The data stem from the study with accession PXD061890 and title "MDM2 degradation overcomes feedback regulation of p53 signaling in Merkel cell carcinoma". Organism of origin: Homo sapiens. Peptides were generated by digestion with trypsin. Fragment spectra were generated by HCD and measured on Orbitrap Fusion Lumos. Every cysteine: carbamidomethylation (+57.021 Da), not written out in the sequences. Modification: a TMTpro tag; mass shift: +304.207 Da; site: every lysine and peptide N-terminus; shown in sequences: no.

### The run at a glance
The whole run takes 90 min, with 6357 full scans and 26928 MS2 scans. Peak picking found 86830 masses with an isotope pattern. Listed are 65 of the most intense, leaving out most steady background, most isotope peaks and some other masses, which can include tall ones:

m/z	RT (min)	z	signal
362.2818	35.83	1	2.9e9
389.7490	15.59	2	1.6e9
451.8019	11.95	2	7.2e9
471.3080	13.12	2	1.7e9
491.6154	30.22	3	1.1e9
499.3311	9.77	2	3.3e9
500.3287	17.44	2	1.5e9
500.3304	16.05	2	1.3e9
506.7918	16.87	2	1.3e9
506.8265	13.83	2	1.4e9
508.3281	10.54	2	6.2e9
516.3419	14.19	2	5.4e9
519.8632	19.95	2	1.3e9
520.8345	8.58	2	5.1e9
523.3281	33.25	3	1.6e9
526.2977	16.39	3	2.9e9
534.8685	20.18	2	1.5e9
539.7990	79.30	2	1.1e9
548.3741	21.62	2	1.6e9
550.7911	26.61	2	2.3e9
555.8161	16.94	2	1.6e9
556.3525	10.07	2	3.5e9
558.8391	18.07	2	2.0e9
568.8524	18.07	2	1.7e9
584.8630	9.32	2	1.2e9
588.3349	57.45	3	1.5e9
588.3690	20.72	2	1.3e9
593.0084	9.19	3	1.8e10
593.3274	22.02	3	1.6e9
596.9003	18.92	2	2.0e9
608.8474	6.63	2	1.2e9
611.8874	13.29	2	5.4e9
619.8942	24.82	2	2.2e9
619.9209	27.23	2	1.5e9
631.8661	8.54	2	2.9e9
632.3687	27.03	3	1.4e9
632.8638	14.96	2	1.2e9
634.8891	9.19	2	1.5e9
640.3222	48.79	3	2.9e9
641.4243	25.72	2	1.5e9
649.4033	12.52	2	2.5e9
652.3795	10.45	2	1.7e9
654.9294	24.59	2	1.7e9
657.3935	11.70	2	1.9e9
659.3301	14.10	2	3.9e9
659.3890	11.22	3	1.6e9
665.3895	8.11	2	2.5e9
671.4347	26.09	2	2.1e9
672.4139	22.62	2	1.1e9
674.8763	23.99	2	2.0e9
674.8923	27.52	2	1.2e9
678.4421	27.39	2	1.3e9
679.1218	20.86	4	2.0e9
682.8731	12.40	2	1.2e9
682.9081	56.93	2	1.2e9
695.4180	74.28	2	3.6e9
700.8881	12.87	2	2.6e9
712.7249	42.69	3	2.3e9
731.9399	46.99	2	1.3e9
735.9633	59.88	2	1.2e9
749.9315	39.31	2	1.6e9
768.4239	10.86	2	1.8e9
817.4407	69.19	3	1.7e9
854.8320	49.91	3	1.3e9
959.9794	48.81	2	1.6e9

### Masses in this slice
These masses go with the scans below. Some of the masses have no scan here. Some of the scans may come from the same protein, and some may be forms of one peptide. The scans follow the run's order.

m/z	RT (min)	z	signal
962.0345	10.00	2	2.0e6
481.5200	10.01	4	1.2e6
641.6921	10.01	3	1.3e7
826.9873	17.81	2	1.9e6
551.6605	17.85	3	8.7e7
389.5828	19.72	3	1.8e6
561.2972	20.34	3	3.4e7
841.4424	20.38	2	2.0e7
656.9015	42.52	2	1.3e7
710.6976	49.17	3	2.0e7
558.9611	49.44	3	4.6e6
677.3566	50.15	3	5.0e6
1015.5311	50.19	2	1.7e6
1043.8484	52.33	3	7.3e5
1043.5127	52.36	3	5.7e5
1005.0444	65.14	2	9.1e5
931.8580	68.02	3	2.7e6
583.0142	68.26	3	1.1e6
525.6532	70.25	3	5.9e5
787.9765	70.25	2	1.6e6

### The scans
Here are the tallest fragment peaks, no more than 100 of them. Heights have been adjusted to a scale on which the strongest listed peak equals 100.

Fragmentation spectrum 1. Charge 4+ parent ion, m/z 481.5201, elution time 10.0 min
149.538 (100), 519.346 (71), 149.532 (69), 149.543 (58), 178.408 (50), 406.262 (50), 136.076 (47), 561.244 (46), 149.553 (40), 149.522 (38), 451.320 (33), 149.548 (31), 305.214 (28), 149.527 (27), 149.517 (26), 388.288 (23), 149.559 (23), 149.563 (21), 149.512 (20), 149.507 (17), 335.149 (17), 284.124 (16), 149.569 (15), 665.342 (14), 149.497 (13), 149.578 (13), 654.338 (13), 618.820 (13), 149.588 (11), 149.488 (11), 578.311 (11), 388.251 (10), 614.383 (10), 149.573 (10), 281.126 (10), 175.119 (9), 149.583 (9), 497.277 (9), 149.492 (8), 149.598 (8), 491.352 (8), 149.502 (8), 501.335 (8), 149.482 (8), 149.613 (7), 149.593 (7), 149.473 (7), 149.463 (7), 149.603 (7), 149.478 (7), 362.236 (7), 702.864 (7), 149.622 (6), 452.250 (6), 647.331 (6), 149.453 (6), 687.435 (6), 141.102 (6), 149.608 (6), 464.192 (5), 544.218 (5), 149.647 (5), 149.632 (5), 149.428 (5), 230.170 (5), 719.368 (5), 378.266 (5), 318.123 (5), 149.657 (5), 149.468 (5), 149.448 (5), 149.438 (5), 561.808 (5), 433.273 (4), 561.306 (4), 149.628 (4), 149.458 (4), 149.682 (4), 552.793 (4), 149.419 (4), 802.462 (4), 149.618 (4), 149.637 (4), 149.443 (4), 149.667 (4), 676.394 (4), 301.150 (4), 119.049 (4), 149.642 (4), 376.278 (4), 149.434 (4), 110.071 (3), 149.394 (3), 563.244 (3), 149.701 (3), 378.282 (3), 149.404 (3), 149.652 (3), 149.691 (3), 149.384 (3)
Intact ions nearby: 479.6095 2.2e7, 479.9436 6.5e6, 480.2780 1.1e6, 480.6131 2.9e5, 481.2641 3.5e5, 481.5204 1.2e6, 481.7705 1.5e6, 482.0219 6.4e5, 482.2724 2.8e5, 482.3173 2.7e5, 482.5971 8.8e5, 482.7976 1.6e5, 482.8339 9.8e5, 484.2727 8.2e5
Candidates: {"TLPADQKPECR": "99%"}
What each peak is: y(1) 175.119; y(4)^2+ 281.126; int. PAD 284.124; cleaved tag 305.214; y(2)-NH3 318.123; y(2) 335.149; a(1) 378.266; b(1) 406.262; y(3) 464.192; a(2) 491.352; y(5)^2+ 497.277; b(2)-H2O 501.335; b(2) 519.346; y(4)-NH3 544.218; y(6)-NH3^2+ 552.793; y(4) 561.244; y(6)^2+ 561.306; y(6)^2+ isotope 561.808; y(7)^2+ 618.820; y(8)^2+ 654.338; int. DQK 676.394; b(4) 687.435; y(9)^2+ 702.864; b(5) 802.462

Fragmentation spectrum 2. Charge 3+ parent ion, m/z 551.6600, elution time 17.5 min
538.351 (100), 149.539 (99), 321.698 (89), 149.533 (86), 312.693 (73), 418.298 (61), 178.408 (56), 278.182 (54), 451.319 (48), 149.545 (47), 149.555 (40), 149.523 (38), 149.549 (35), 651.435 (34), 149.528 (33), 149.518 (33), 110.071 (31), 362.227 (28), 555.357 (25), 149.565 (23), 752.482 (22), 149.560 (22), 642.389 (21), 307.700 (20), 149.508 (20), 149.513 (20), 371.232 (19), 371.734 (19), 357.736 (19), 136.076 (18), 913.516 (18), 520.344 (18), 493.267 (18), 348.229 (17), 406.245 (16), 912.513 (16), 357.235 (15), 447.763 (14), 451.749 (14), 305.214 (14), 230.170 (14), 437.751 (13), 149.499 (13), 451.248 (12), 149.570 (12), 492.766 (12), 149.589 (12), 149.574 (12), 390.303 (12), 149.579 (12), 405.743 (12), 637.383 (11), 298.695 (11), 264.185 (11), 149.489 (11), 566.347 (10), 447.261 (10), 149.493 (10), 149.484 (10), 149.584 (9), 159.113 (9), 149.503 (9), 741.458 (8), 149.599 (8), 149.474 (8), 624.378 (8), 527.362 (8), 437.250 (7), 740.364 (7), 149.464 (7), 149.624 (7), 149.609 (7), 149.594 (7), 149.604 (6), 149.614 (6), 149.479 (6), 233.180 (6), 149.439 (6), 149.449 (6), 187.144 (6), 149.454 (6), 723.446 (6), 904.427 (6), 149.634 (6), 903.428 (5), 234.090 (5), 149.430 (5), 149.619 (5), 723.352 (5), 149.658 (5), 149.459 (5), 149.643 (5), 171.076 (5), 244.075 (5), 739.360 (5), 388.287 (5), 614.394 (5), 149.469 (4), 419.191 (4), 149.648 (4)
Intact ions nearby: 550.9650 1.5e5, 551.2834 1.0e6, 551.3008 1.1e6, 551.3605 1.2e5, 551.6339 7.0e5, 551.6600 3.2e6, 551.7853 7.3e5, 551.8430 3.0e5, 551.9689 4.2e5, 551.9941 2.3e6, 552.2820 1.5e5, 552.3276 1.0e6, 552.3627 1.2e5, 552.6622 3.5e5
Candidates: {"LHSVCTLSK": "99%"}
What each peak is: Imm-H 110.071; b(2)^2+ 278.182; cleaved tag 305.214; b(3)-H2O^2+ 312.693; b(3)^2+ 321.698; b(4)-H2O^2+ 362.227; b(4)^2+ 371.232; a(1) 390.303; b(1) 418.298; b(5)^2+ 451.248; y(1) 451.319; b(5)^2+ isotope 451.749; b(6)-H2O^2+ 492.766; y(2)-H2O 520.344; a(2) 527.362; y(2) 538.351; b(2) 555.357; a(3) 614.394; b(3)-H2O 624.378; b(3) 642.389; y(3) 651.435; b(4)-H2O 723.446; b(4) 741.458; y(4) 752.482; y(5) 912.513; y(5) isotope 913.516

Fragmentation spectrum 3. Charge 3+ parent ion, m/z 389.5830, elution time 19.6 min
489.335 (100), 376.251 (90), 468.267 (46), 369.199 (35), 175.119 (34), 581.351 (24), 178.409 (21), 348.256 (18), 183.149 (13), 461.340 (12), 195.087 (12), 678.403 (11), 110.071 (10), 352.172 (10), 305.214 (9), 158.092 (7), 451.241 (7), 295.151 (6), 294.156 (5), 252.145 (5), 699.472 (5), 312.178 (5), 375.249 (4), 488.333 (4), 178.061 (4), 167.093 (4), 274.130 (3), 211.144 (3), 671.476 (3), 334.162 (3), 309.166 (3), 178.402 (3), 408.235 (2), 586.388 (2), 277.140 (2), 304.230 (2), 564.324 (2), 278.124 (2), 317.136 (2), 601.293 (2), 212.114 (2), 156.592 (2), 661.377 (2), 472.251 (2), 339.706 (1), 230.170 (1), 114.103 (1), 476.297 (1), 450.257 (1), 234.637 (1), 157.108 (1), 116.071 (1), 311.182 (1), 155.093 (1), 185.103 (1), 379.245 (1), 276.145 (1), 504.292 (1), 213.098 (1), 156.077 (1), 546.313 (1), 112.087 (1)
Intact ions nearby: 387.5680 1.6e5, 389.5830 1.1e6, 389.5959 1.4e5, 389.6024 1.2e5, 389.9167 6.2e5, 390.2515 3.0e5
Candidates: {"ALPLVGHR": "99%"}
What each peak is: Imm-H 110.071; Imm-R-NH3 112.087; y(2)^2+ 156.592; y(1)-H2O 157.108; y(1)-NH3 158.092; int. GH-CO 167.093; y(1) 175.119; int. LP-CO 183.149; y(3)^2+ 185.103; int. GH 195.087; int. LP 211.144; y(4)^2+ 234.637; int. VGH 294.156; y(2)-NH3 295.151; cleaved tag 305.214; y(2) 312.178; y(6)^2+ 339.706; a(1) 348.256; y(3)-NH3 352.172; y(3) 369.199; b(1) 376.251; y(4)-H2O 450.257; y(4)-NH3 451.241; a(2) 461.340; y(4) 468.267; b(2) 489.335; int. PLVGH 504.292; y(5)-NH3 564.324; y(5) 581.351; b(3) 586.388; y(6)-NH3 661.377; a(4) 671.476; y(6) 678.403; b(4) 699.472

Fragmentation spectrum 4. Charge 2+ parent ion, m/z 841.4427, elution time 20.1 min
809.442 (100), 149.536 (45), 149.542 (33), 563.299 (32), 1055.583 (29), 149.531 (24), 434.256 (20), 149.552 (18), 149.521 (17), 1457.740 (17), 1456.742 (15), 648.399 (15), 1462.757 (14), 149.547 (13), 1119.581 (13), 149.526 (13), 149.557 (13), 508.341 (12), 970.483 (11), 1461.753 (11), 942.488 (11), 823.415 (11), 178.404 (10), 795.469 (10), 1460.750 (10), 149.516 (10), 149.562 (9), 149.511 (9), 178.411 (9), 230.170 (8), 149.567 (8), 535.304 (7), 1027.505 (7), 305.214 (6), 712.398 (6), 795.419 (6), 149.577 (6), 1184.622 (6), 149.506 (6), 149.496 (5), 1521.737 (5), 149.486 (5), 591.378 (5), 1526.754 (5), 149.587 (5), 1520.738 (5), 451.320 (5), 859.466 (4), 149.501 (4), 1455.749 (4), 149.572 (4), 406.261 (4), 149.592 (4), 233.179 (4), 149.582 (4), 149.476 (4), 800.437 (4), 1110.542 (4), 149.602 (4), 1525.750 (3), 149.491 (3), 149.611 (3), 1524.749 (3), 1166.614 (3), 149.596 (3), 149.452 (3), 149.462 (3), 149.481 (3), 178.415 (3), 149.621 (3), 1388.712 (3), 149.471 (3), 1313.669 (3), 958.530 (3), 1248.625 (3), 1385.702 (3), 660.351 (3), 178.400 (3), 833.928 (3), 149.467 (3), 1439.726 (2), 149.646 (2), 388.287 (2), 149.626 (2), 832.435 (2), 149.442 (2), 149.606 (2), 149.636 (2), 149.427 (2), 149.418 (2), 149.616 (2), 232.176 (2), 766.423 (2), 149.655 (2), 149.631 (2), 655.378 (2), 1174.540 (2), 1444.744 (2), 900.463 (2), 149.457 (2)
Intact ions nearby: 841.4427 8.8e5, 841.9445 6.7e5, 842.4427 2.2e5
Candidates: {"EEPYFGM[+15.9949]GK": "99%"}
What each peak is: cleaved tag 305.214; a(1) 406.261; b(1) 434.256; y(1) 451.320; y(2) 508.341; a(2) 535.304; b(2) 563.299; y(3)-CH4SO 591.378; y(4)-CH4SO 648.399; y(3) 655.378; b(3) 660.351; y(4) 712.398; a(4) 795.419; y(5)-CH4SO 795.469; p-CH4SO^2+ 809.442; b(4) 823.415; p-H2O^2+ 832.435; y(5) 859.466; a(5) 942.488; y(6)-CH4SO 958.530; b(5) 970.483; b(6) 1027.505; y(7)-CH4SO 1055.583; b(7)-CH4SO 1110.542; y(7) 1119.581; b(7) 1174.540; y(8)-CH4SO 1184.622; y(8) 1248.625

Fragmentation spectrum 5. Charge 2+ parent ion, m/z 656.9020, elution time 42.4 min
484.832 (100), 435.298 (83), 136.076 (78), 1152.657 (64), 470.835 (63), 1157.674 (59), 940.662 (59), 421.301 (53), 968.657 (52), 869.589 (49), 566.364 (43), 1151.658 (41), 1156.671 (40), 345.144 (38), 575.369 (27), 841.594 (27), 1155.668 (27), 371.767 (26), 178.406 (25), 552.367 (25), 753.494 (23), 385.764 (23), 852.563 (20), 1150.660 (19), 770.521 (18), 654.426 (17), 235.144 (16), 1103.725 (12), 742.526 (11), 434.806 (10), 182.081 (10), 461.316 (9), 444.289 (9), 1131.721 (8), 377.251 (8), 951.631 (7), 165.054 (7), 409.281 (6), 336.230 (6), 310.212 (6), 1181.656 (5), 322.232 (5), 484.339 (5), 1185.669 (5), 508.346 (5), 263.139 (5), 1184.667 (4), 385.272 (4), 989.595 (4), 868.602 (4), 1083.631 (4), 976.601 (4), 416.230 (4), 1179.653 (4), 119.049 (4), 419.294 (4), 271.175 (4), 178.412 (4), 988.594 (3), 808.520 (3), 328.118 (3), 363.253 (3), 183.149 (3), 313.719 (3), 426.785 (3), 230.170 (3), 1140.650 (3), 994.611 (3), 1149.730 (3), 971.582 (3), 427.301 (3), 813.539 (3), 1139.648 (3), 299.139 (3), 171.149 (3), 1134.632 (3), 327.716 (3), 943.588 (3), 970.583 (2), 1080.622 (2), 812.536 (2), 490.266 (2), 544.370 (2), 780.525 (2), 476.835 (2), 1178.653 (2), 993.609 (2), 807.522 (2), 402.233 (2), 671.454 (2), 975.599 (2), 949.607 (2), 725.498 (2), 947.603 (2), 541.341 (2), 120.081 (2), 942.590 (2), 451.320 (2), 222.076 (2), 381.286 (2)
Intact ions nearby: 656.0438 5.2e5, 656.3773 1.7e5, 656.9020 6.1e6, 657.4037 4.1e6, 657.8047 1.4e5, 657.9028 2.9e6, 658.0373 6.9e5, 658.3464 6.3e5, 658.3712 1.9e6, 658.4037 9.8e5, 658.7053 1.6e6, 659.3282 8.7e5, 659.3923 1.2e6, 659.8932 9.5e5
Candidates: {"RPLVVVYY": "98%"}
What each peak is: Imm-Y 136.076; y(1) 182.081; int. VY-CO 235.144; int. VY 263.139; int. PLV 310.212; y(2) 345.144; b(4)-NH3^2+ 377.251; b(4)^2+ 385.764; int. PLVV 409.281; b(5)-NH3^2+ 426.785; b(5)^2+ 435.298; b(1) 461.316; b(6)^2+ 484.832; int. PLVVV 508.346; b(2)-NH3 541.341; b(7)^2+ 566.364; b(3)-NH3 654.426; b(3) 671.454; a(4) 742.526; b(4)-NH3 753.494; b(4) 770.521; a(5) 841.594; b(5)-NH3 852.563; b(5) 869.589; a(6) 940.662; b(6)-NH3 951.631; b(6) 968.657; a(7) 1103.725; b(7) 1131.721

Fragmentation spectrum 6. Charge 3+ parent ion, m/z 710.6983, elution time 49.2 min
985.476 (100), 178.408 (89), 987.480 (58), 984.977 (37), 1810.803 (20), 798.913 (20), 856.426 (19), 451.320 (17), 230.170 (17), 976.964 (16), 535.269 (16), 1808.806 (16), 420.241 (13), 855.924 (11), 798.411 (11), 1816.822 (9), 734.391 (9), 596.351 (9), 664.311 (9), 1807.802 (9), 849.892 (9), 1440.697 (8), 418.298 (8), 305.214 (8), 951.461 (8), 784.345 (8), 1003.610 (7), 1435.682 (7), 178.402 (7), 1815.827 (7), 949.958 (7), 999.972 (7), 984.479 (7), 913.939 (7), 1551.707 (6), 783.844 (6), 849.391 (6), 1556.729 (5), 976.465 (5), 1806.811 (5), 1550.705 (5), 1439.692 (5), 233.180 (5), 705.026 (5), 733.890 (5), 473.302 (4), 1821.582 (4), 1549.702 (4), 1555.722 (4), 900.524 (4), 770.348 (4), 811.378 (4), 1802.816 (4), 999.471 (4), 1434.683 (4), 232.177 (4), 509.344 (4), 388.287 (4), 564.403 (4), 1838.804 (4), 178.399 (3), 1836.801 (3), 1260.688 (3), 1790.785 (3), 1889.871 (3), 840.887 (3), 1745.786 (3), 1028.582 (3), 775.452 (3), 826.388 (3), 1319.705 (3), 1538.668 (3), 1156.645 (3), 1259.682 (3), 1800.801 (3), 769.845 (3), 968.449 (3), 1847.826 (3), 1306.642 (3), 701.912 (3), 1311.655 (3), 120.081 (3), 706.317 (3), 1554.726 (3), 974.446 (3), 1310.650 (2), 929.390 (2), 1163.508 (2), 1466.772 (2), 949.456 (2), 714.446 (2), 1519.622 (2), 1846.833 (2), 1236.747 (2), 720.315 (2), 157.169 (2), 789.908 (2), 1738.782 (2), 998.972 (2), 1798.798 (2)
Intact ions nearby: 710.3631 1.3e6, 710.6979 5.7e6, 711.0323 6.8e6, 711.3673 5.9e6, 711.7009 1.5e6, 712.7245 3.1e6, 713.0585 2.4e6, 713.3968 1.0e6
Candidates: unassigned

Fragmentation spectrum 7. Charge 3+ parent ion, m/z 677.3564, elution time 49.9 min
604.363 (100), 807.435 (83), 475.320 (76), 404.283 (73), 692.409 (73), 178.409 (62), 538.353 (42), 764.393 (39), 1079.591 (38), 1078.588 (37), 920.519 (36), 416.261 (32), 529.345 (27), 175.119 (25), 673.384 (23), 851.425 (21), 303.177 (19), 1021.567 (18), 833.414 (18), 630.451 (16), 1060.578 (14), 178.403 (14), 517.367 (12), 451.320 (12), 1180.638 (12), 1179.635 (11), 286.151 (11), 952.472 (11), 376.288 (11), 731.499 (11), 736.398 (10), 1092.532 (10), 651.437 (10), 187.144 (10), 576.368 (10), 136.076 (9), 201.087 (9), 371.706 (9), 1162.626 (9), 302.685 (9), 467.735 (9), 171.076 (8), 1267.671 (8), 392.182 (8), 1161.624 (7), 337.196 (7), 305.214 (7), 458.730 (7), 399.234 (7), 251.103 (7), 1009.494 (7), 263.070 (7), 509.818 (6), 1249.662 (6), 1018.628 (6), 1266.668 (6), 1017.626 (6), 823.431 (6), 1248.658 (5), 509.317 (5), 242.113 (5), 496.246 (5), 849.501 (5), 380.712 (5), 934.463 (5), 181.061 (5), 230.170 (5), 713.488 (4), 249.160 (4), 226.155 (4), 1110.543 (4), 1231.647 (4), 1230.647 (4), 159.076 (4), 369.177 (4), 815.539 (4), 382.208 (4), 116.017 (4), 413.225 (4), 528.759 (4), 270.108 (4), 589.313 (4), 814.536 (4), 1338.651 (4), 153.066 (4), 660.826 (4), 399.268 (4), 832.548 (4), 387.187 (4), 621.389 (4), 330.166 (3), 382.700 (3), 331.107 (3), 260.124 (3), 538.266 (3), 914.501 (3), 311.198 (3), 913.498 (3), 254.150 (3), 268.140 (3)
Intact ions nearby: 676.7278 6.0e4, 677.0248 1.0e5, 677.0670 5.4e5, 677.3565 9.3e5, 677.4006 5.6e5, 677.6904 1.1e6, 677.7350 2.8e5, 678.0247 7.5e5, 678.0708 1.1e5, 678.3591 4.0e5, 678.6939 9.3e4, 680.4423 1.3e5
Candidates: {"VAECSTGTLDYILQR": "99%"}
What each peak is: Imm-Y 136.076; int. TG 159.076; y(1) 175.119; int. AE 201.087; int. TGT-H2O 242.113; int. TGT 260.124; y(2)-NH3 286.151; y(2) 303.177; cleaved tag 305.214; int. TLD 330.166; a(1) 376.288; int. GTLD 387.187; int. LDY 392.182; y(3)-NH3 399.234; b(1) 404.283; y(3) 416.261; b(2) 475.320; y(4) 529.345; a(3) 576.368; b(3) 604.363; y(5) 692.409; a(4) 736.398; b(4) 764.393; y(6) 807.435; a(5) 823.431; b(5)-H2O 833.414; b(5) 851.425; y(7) 920.519; b(6)-H2O 934.463; b(6) 952.472; b(7) 1009.494; y(8) 1021.567; y(9)-H2O 1060.578; y(9) 1078.588; y(9) isotope 1079.591; b(8)-H2O 1092.532; b(8) 1110.543; y(10)-H2O 1161.624; y(10)-H2O isotope 1162.626; y(10) 1179.635; y(10) isotope 1180.638; y(11)-H2O 1248.658; y(11)-H2O isotope 1249.662; y(11) 1266.668; y(11) isotope 1267.671; b(10) 1338.651

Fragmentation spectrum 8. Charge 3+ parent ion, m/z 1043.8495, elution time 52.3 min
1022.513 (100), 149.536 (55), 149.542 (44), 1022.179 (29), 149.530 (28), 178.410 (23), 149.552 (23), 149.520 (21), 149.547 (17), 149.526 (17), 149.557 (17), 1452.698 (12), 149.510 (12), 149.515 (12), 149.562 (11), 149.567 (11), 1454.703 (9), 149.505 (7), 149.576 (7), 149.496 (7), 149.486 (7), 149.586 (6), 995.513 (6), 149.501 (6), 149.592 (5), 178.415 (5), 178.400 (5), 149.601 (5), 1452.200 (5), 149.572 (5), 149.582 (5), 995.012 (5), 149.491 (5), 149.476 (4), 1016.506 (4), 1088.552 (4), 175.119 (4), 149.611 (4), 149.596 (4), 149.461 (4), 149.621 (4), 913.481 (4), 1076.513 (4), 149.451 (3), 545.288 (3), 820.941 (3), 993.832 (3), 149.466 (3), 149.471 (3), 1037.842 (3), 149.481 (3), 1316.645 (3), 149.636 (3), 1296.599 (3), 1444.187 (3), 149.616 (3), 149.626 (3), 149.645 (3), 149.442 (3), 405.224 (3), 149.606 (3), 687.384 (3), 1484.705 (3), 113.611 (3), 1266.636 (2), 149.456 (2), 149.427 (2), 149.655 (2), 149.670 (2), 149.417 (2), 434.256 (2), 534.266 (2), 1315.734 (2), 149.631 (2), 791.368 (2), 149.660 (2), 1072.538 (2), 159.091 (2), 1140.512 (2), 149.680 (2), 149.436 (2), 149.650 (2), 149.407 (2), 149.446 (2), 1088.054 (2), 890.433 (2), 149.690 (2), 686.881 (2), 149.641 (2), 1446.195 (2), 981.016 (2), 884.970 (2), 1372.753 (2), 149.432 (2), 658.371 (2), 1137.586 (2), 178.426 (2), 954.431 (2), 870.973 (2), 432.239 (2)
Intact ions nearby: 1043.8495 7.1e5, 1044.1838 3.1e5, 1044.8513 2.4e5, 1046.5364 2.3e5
Candidates: {"ELCRPEILGPGNQGYWVQEEM[+15.9949]FR isolated at M+1": "90%"}
What each peak is: Imm-W 159.091; y(1) 175.119; y(3)-CH4SO 405.224; b(4)^2+ 432.239; b(1) 434.256; y(4)-CH4SO 534.266; b(6)^2+ 545.288; b(8)^2+ 658.371; b(9)^2+ 686.881; b(9)^2+ isotope 687.384; y(6)-CH4SO 791.368; b(12)^2+ 820.941; b(13)^2+ 884.970; y(7)-CH4SO 890.433; b(14)^2+ 913.481; y(7) 954.431; b(15)^2+ 995.012; b(15)^2+ isotope 995.513; p-CH4SO^3+ 1022.179; p-CH4SO^3+ isotope 1022.513; p-NH3^3+ 1037.842; b(6)-NH3 1072.538; y(8)-CH4SO 1076.513; b(16)^2+ 1088.054; b(16)^2+ isotope 1088.552; b(17)^2+ 1137.586; y(8) 1140.512; y(10)-CH4SO 1296.599; b(8) 1315.734; b(9) 1372.753

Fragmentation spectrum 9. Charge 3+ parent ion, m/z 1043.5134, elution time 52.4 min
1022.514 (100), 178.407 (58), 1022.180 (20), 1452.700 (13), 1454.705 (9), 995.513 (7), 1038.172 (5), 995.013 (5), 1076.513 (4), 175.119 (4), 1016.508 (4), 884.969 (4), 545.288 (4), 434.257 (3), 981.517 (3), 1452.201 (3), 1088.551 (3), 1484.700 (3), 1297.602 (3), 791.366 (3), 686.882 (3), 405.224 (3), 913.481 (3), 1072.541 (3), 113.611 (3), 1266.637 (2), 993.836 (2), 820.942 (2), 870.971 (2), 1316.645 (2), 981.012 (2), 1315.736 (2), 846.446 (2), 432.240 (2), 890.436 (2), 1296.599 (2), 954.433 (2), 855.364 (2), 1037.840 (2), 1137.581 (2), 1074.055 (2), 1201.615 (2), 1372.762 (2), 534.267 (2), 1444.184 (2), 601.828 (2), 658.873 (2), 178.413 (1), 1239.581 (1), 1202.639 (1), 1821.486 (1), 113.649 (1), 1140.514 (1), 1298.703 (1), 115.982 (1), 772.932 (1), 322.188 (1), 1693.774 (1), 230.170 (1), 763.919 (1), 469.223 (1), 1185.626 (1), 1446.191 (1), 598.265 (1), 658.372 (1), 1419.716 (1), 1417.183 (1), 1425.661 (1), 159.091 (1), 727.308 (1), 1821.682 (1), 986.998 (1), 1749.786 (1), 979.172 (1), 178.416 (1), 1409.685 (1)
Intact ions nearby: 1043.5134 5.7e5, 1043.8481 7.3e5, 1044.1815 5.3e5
Candidates: {"ELCRPEILGPGNQGYWVQEEM[+15.9949]FR": "99%"}
What each peak is: Imm-W 159.091; y(1) 175.119; y(2) 322.188; y(3)-CH4SO 405.224; b(4)^2+ 432.240; b(1) 434.257; y(3) 469.223; y(4)-CH4SO 534.267; b(6)^2+ 545.288; y(4) 598.265; b(7)^2+ 601.828; b(8)^2+ 658.372; b(8)^2+ isotope 658.873; b(9)^2+ 686.882; y(5) 727.308; b(11)^2+ 763.919; y(6)-CH4SO 791.366; b(12)^2+ 820.942; b(4)-NH3 846.446; y(6) 855.364; b(13)^2+ 884.969; y(7)-CH4SO 890.436; b(14)^2+ 913.481; y(7) 954.433; b(15)^2+ 995.013; b(15)^2+ isotope 995.513; p-CH4SO^3+ 1022.180; p-NH3^3+ 1037.840; p-NH3^3+ isotope 1038.172; b(6)-NH3 1072.541; y(8)-CH4SO 1076.513; b(17)^2+ 1137.581; y(8) 1140.514; b(7)-NH3 1185.626; b(18)^2+ 1201.615; y(9)-CH4SO 1239.581; y(10)-CH4SO 1296.599; b(8)-NH3 1298.703; b(8) 1315.736; b(9) 1372.762; y(15)-CH4SO 1749.786

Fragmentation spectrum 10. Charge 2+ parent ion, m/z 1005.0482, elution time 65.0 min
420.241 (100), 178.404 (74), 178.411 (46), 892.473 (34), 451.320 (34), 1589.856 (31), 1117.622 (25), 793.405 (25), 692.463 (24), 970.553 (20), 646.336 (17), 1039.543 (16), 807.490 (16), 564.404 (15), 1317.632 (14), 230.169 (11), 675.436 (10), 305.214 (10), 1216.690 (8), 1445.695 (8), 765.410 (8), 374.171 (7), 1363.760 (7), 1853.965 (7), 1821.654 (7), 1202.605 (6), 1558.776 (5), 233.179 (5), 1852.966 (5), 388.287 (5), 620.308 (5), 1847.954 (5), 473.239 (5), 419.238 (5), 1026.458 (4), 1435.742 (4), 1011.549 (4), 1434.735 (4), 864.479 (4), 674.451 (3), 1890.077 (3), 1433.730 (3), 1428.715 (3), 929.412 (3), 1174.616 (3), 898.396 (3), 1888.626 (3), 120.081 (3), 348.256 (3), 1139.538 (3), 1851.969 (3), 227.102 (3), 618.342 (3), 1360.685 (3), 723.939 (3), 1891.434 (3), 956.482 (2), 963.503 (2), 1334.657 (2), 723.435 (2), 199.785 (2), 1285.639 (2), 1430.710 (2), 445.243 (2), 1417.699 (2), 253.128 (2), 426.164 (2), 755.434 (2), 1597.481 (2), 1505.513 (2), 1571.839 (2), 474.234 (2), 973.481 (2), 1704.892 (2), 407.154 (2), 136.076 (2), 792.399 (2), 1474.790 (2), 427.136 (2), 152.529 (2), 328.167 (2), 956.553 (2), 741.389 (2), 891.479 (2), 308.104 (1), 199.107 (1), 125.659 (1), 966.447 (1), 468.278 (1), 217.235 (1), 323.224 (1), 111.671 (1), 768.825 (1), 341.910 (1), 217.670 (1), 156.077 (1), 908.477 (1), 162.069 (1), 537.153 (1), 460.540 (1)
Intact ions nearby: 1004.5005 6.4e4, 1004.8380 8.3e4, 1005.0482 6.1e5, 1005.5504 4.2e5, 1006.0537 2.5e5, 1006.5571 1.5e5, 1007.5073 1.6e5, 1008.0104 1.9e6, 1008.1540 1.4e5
Candidates: {"DPEFVFYDQLK": "99%"}
What each peak is: Imm-F 120.081; Imm-Y 136.076; int. PE-CO 199.107; int. PE 227.102; cleaved tag 305.214; int. PEF 374.171; int. YDQ 407.154; b(1) 420.241; int. FYD 426.164; y(1) 451.320; int. PEFV 473.239; y(2) 564.404; a(3) 618.342; int. PEFVF 620.308; b(3) 646.336; y(3)-H2O 674.451; y(3)-NH3 675.436; y(3) 692.463; a(4) 765.410; b(4) 793.405; y(4) 807.490; a(5) 864.479; b(5) 892.473; y(5) 970.553; a(6) 1011.549; b(6) 1039.543; y(6) 1117.622; a(7) 1174.616; b(7) 1202.605; y(7) 1216.690; b(8) 1317.632; y(8) 1363.760; a(9) 1417.699; b(9) 1445.695; y(9)-H2O 1474.790; b(10) 1558.776; y(10)-H2O 1571.839; y(10) 1589.856

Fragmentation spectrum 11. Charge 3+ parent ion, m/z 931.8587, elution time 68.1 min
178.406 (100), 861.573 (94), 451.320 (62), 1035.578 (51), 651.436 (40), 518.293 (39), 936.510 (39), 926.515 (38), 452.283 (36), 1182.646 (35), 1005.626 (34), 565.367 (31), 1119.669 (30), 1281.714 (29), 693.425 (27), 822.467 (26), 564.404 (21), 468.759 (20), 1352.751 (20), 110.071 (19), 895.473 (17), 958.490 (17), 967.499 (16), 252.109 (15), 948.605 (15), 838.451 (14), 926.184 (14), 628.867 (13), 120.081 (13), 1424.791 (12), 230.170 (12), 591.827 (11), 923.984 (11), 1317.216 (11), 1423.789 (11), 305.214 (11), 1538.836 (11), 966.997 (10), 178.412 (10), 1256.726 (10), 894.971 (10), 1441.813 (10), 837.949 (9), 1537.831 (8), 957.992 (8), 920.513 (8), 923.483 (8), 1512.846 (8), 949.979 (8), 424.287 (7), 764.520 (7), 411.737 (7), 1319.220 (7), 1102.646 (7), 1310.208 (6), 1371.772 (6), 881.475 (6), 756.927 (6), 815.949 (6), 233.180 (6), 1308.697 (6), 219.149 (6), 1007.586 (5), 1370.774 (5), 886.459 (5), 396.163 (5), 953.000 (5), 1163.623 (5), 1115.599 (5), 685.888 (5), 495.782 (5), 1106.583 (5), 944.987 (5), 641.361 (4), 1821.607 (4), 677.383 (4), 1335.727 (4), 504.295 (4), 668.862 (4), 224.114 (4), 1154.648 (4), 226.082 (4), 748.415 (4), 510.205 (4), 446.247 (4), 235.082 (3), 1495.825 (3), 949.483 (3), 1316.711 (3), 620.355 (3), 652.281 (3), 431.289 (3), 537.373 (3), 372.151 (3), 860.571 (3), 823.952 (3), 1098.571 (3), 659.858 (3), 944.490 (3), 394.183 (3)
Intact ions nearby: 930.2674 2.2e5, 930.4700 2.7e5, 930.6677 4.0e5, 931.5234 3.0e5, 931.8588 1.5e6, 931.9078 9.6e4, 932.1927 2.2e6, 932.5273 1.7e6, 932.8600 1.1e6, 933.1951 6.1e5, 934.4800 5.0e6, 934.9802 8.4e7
Candidates: {"FIQENVFVAANHNGSPLSIK": "99%"}
What each peak is: Imm-H 110.071; Imm-F 120.081; int. NH-CO 224.114; int. NH 252.109; cleaved tag 305.214; int. QEN 372.151; int. AANH 394.183; int. HNGS 396.163; a(1) 424.287; y(5)^2+ 431.289; y(1) 451.320; b(1) 452.283; a(2) 537.373; y(2) 564.404; b(2) 565.367; y(9)-NH3^2+ 620.355; y(9)^2+ 628.867; y(3) 651.436; y(10)-NH3^2+ 677.383; y(10)^2+ 685.888; b(3) 693.425; y(12)-NH3^2+ 748.415; y(12)^2+ 756.927; y(4) 764.520; b(4) 822.467; b(12)^2+ 837.949; b(12)^2+ isotope 838.451; y(5) 861.573; b(13)-NH3^2+ 886.459; b(13)^2+ 894.971; b(13)^2+ isotope 895.473; b(14)^2+ 923.483; b(14)^2+ isotope 923.984; p-NH3^3+ 926.184; p-NH3^3+ isotope 926.515; b(5) 936.510; y(6) 948.605; b(15)-H2O^2+ 957.992; b(15)-NH3^2+ 958.490; b(15)^2+ 966.997; b(15)^2+ isotope 967.499; y(7) 1005.626; a(6) 1007.586; b(6) 1035.578; y(8)-NH3 1102.646; b(18)-H2O^2+ 1106.583; y(8) 1119.669; a(7) 1154.648; b(7) 1182.646; y(9) 1256.726; b(8) 1281.714; b(9)-NH3 1335.727; b(9) 1352.751; y(10) 1370.774; y(10) isotope 1371.772; b(10) 1423.789; y(11)-NH3 1424.791; y(11) 1441.813; y(12)-NH3 1495.825; y(12) 1512.846; b(11) 1537.831; b(11) isotope 1538.836

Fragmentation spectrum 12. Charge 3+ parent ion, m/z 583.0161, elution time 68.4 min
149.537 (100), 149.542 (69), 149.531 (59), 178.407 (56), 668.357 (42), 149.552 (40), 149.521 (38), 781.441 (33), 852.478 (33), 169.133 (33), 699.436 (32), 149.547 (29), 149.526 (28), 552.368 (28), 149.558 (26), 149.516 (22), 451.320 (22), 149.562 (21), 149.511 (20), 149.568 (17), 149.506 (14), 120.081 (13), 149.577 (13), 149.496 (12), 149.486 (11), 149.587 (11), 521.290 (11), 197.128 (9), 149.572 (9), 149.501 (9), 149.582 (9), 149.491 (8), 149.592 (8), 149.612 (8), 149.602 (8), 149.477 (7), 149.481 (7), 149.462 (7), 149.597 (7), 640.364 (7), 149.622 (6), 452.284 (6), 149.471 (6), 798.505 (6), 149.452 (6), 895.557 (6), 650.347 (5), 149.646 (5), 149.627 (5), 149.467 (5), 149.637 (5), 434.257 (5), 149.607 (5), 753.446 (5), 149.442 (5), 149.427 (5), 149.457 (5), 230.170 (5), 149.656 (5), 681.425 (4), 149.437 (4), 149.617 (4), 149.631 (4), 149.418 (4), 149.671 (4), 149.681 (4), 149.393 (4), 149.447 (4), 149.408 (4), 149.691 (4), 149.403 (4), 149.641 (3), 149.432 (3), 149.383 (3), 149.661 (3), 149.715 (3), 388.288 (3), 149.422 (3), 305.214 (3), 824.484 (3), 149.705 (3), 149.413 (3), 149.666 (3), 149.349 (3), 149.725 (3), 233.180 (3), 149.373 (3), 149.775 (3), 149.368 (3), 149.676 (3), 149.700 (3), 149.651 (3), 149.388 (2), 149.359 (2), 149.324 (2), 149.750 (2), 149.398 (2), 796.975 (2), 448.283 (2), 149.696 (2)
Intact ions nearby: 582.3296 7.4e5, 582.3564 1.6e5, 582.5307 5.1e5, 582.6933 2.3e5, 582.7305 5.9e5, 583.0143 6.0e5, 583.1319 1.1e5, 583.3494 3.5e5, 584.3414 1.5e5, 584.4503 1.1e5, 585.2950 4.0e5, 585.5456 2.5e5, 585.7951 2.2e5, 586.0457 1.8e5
Candidates: {"ESFLAPVFTK": "99%"}
What each peak is: Imm-F 120.081; cleaved tag 305.214; b(1) 434.257; y(5)^2+ 448.283; y(1) 451.320; b(2) 521.290; y(2) 552.368; a(3) 640.364; b(3)-H2O 650.347; b(3) 668.357; y(3)-H2O 681.425; y(3) 699.436; a(4) 753.446; b(4) 781.441; y(4) 798.505; a(5) 824.484; b(5) 852.478; y(5) 895.557

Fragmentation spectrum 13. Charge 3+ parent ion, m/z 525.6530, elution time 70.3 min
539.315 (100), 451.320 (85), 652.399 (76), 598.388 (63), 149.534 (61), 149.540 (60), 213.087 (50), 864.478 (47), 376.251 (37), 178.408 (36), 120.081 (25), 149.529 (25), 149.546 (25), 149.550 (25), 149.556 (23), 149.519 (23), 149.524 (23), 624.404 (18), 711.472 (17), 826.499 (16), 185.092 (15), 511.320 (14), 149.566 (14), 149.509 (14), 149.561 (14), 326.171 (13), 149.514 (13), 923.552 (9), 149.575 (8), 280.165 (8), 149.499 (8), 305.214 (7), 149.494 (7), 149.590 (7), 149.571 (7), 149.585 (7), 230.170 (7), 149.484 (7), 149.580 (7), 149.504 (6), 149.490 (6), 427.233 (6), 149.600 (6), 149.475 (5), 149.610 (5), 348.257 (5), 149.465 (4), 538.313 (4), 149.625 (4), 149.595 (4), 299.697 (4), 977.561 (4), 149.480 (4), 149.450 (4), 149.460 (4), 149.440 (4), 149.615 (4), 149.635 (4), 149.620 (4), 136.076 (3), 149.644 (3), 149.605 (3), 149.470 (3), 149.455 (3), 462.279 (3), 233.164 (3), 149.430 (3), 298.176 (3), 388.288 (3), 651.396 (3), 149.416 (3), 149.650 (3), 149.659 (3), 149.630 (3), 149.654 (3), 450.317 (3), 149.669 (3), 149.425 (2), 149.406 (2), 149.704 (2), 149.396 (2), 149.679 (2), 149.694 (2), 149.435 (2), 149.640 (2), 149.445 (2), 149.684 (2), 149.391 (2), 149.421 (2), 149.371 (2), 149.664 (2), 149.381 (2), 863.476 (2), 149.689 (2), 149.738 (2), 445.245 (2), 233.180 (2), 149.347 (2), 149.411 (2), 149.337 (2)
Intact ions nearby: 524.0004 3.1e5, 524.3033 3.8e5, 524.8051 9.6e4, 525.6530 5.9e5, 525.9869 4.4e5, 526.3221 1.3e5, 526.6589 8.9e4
Candidates: {"AYIPDLFK": "99%"}
What each peak is: Imm-F 120.081; Imm-Y 136.076; int. PD-CO 185.092; int. PD 213.087; y(2)^2+ 299.697; cleaved tag 305.214; int. IPD 326.171; a(1) 348.257; b(1) 376.251; y(1) 451.320; y(5)^2+ 462.279; a(2) 511.320; b(2) 539.315; y(2) 598.388; a(3) 624.404; b(3) 652.399; y(3) 711.472; y(4) 826.499; b(5) 864.478; y(5) 923.552; b(6) 977.561

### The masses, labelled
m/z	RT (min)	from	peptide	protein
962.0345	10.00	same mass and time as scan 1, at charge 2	TLPADQKPECR	FTO
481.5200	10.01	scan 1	TLPADQKPECR	FTO
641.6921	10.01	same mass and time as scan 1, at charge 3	TLPADQKPECR	FTO
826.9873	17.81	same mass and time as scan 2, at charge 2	LHSVCTLSK	UMPS
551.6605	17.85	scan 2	LHSVCTLSK	UMPS
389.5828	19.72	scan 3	ALPLVGHR	PDIA4
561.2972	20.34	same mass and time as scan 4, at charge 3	EEPYFGM[+15.9949]GK	FTO
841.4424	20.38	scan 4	EEPYFGM[+15.9949]GK	FTO
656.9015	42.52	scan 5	RPLVVVYY	PDIA4
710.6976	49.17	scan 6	unknown	-
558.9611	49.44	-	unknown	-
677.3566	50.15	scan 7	VAECSTGTLDYILQR	FTO
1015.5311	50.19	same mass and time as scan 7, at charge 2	VAECSTGTLDYILQR	FTO
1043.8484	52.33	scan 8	ELCRPEILGPGNQGYWVQEEM[+15.9949]FR isolated at M+1	CHD6
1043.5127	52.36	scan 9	ELCRPEILGPGNQGYWVQEEM[+15.9949]FR	CHD6
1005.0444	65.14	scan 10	DPEFVFYDQLK	NCLN
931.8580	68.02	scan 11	FIQENVFVAANHNGSPLSIK	UMPS
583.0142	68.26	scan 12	ESFLAPVFTK	CHD6
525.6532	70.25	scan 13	AYIPDLFK	CHD6
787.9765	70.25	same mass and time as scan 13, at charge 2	AYIPDLFK	CHD6

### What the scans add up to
- Scans 1, 4 and 7: 3 peptides of Alpha-ketoglutarate-dependent dioxygenase FTO (FTO, Q9C0B1). These scans cover residues 217-225, 323-337 and 463-473 of its 505 residues.
- Scans 2 and 11: 2 peptides of Uridine 5'-monophosphate synthase (UMPS, P11172). These scans cover residues 170-178 and 200-219 of its 480 residues.
- Scans 3 and 5: 2 peptides of Protein disulfide-isomerase A4 (PDIA4, P13667). These scans cover residues 393-400 and 412-419 of its 645 residues.
- Scans 8, 9, 12 and 13: 3 peptides of Chromodomain-helicase-DNA-binding protein 6 (CHD6, Q8TD26). These scans cover residues 1412-1434, 1962-1969 and 2163-2172 of its 2715 residues.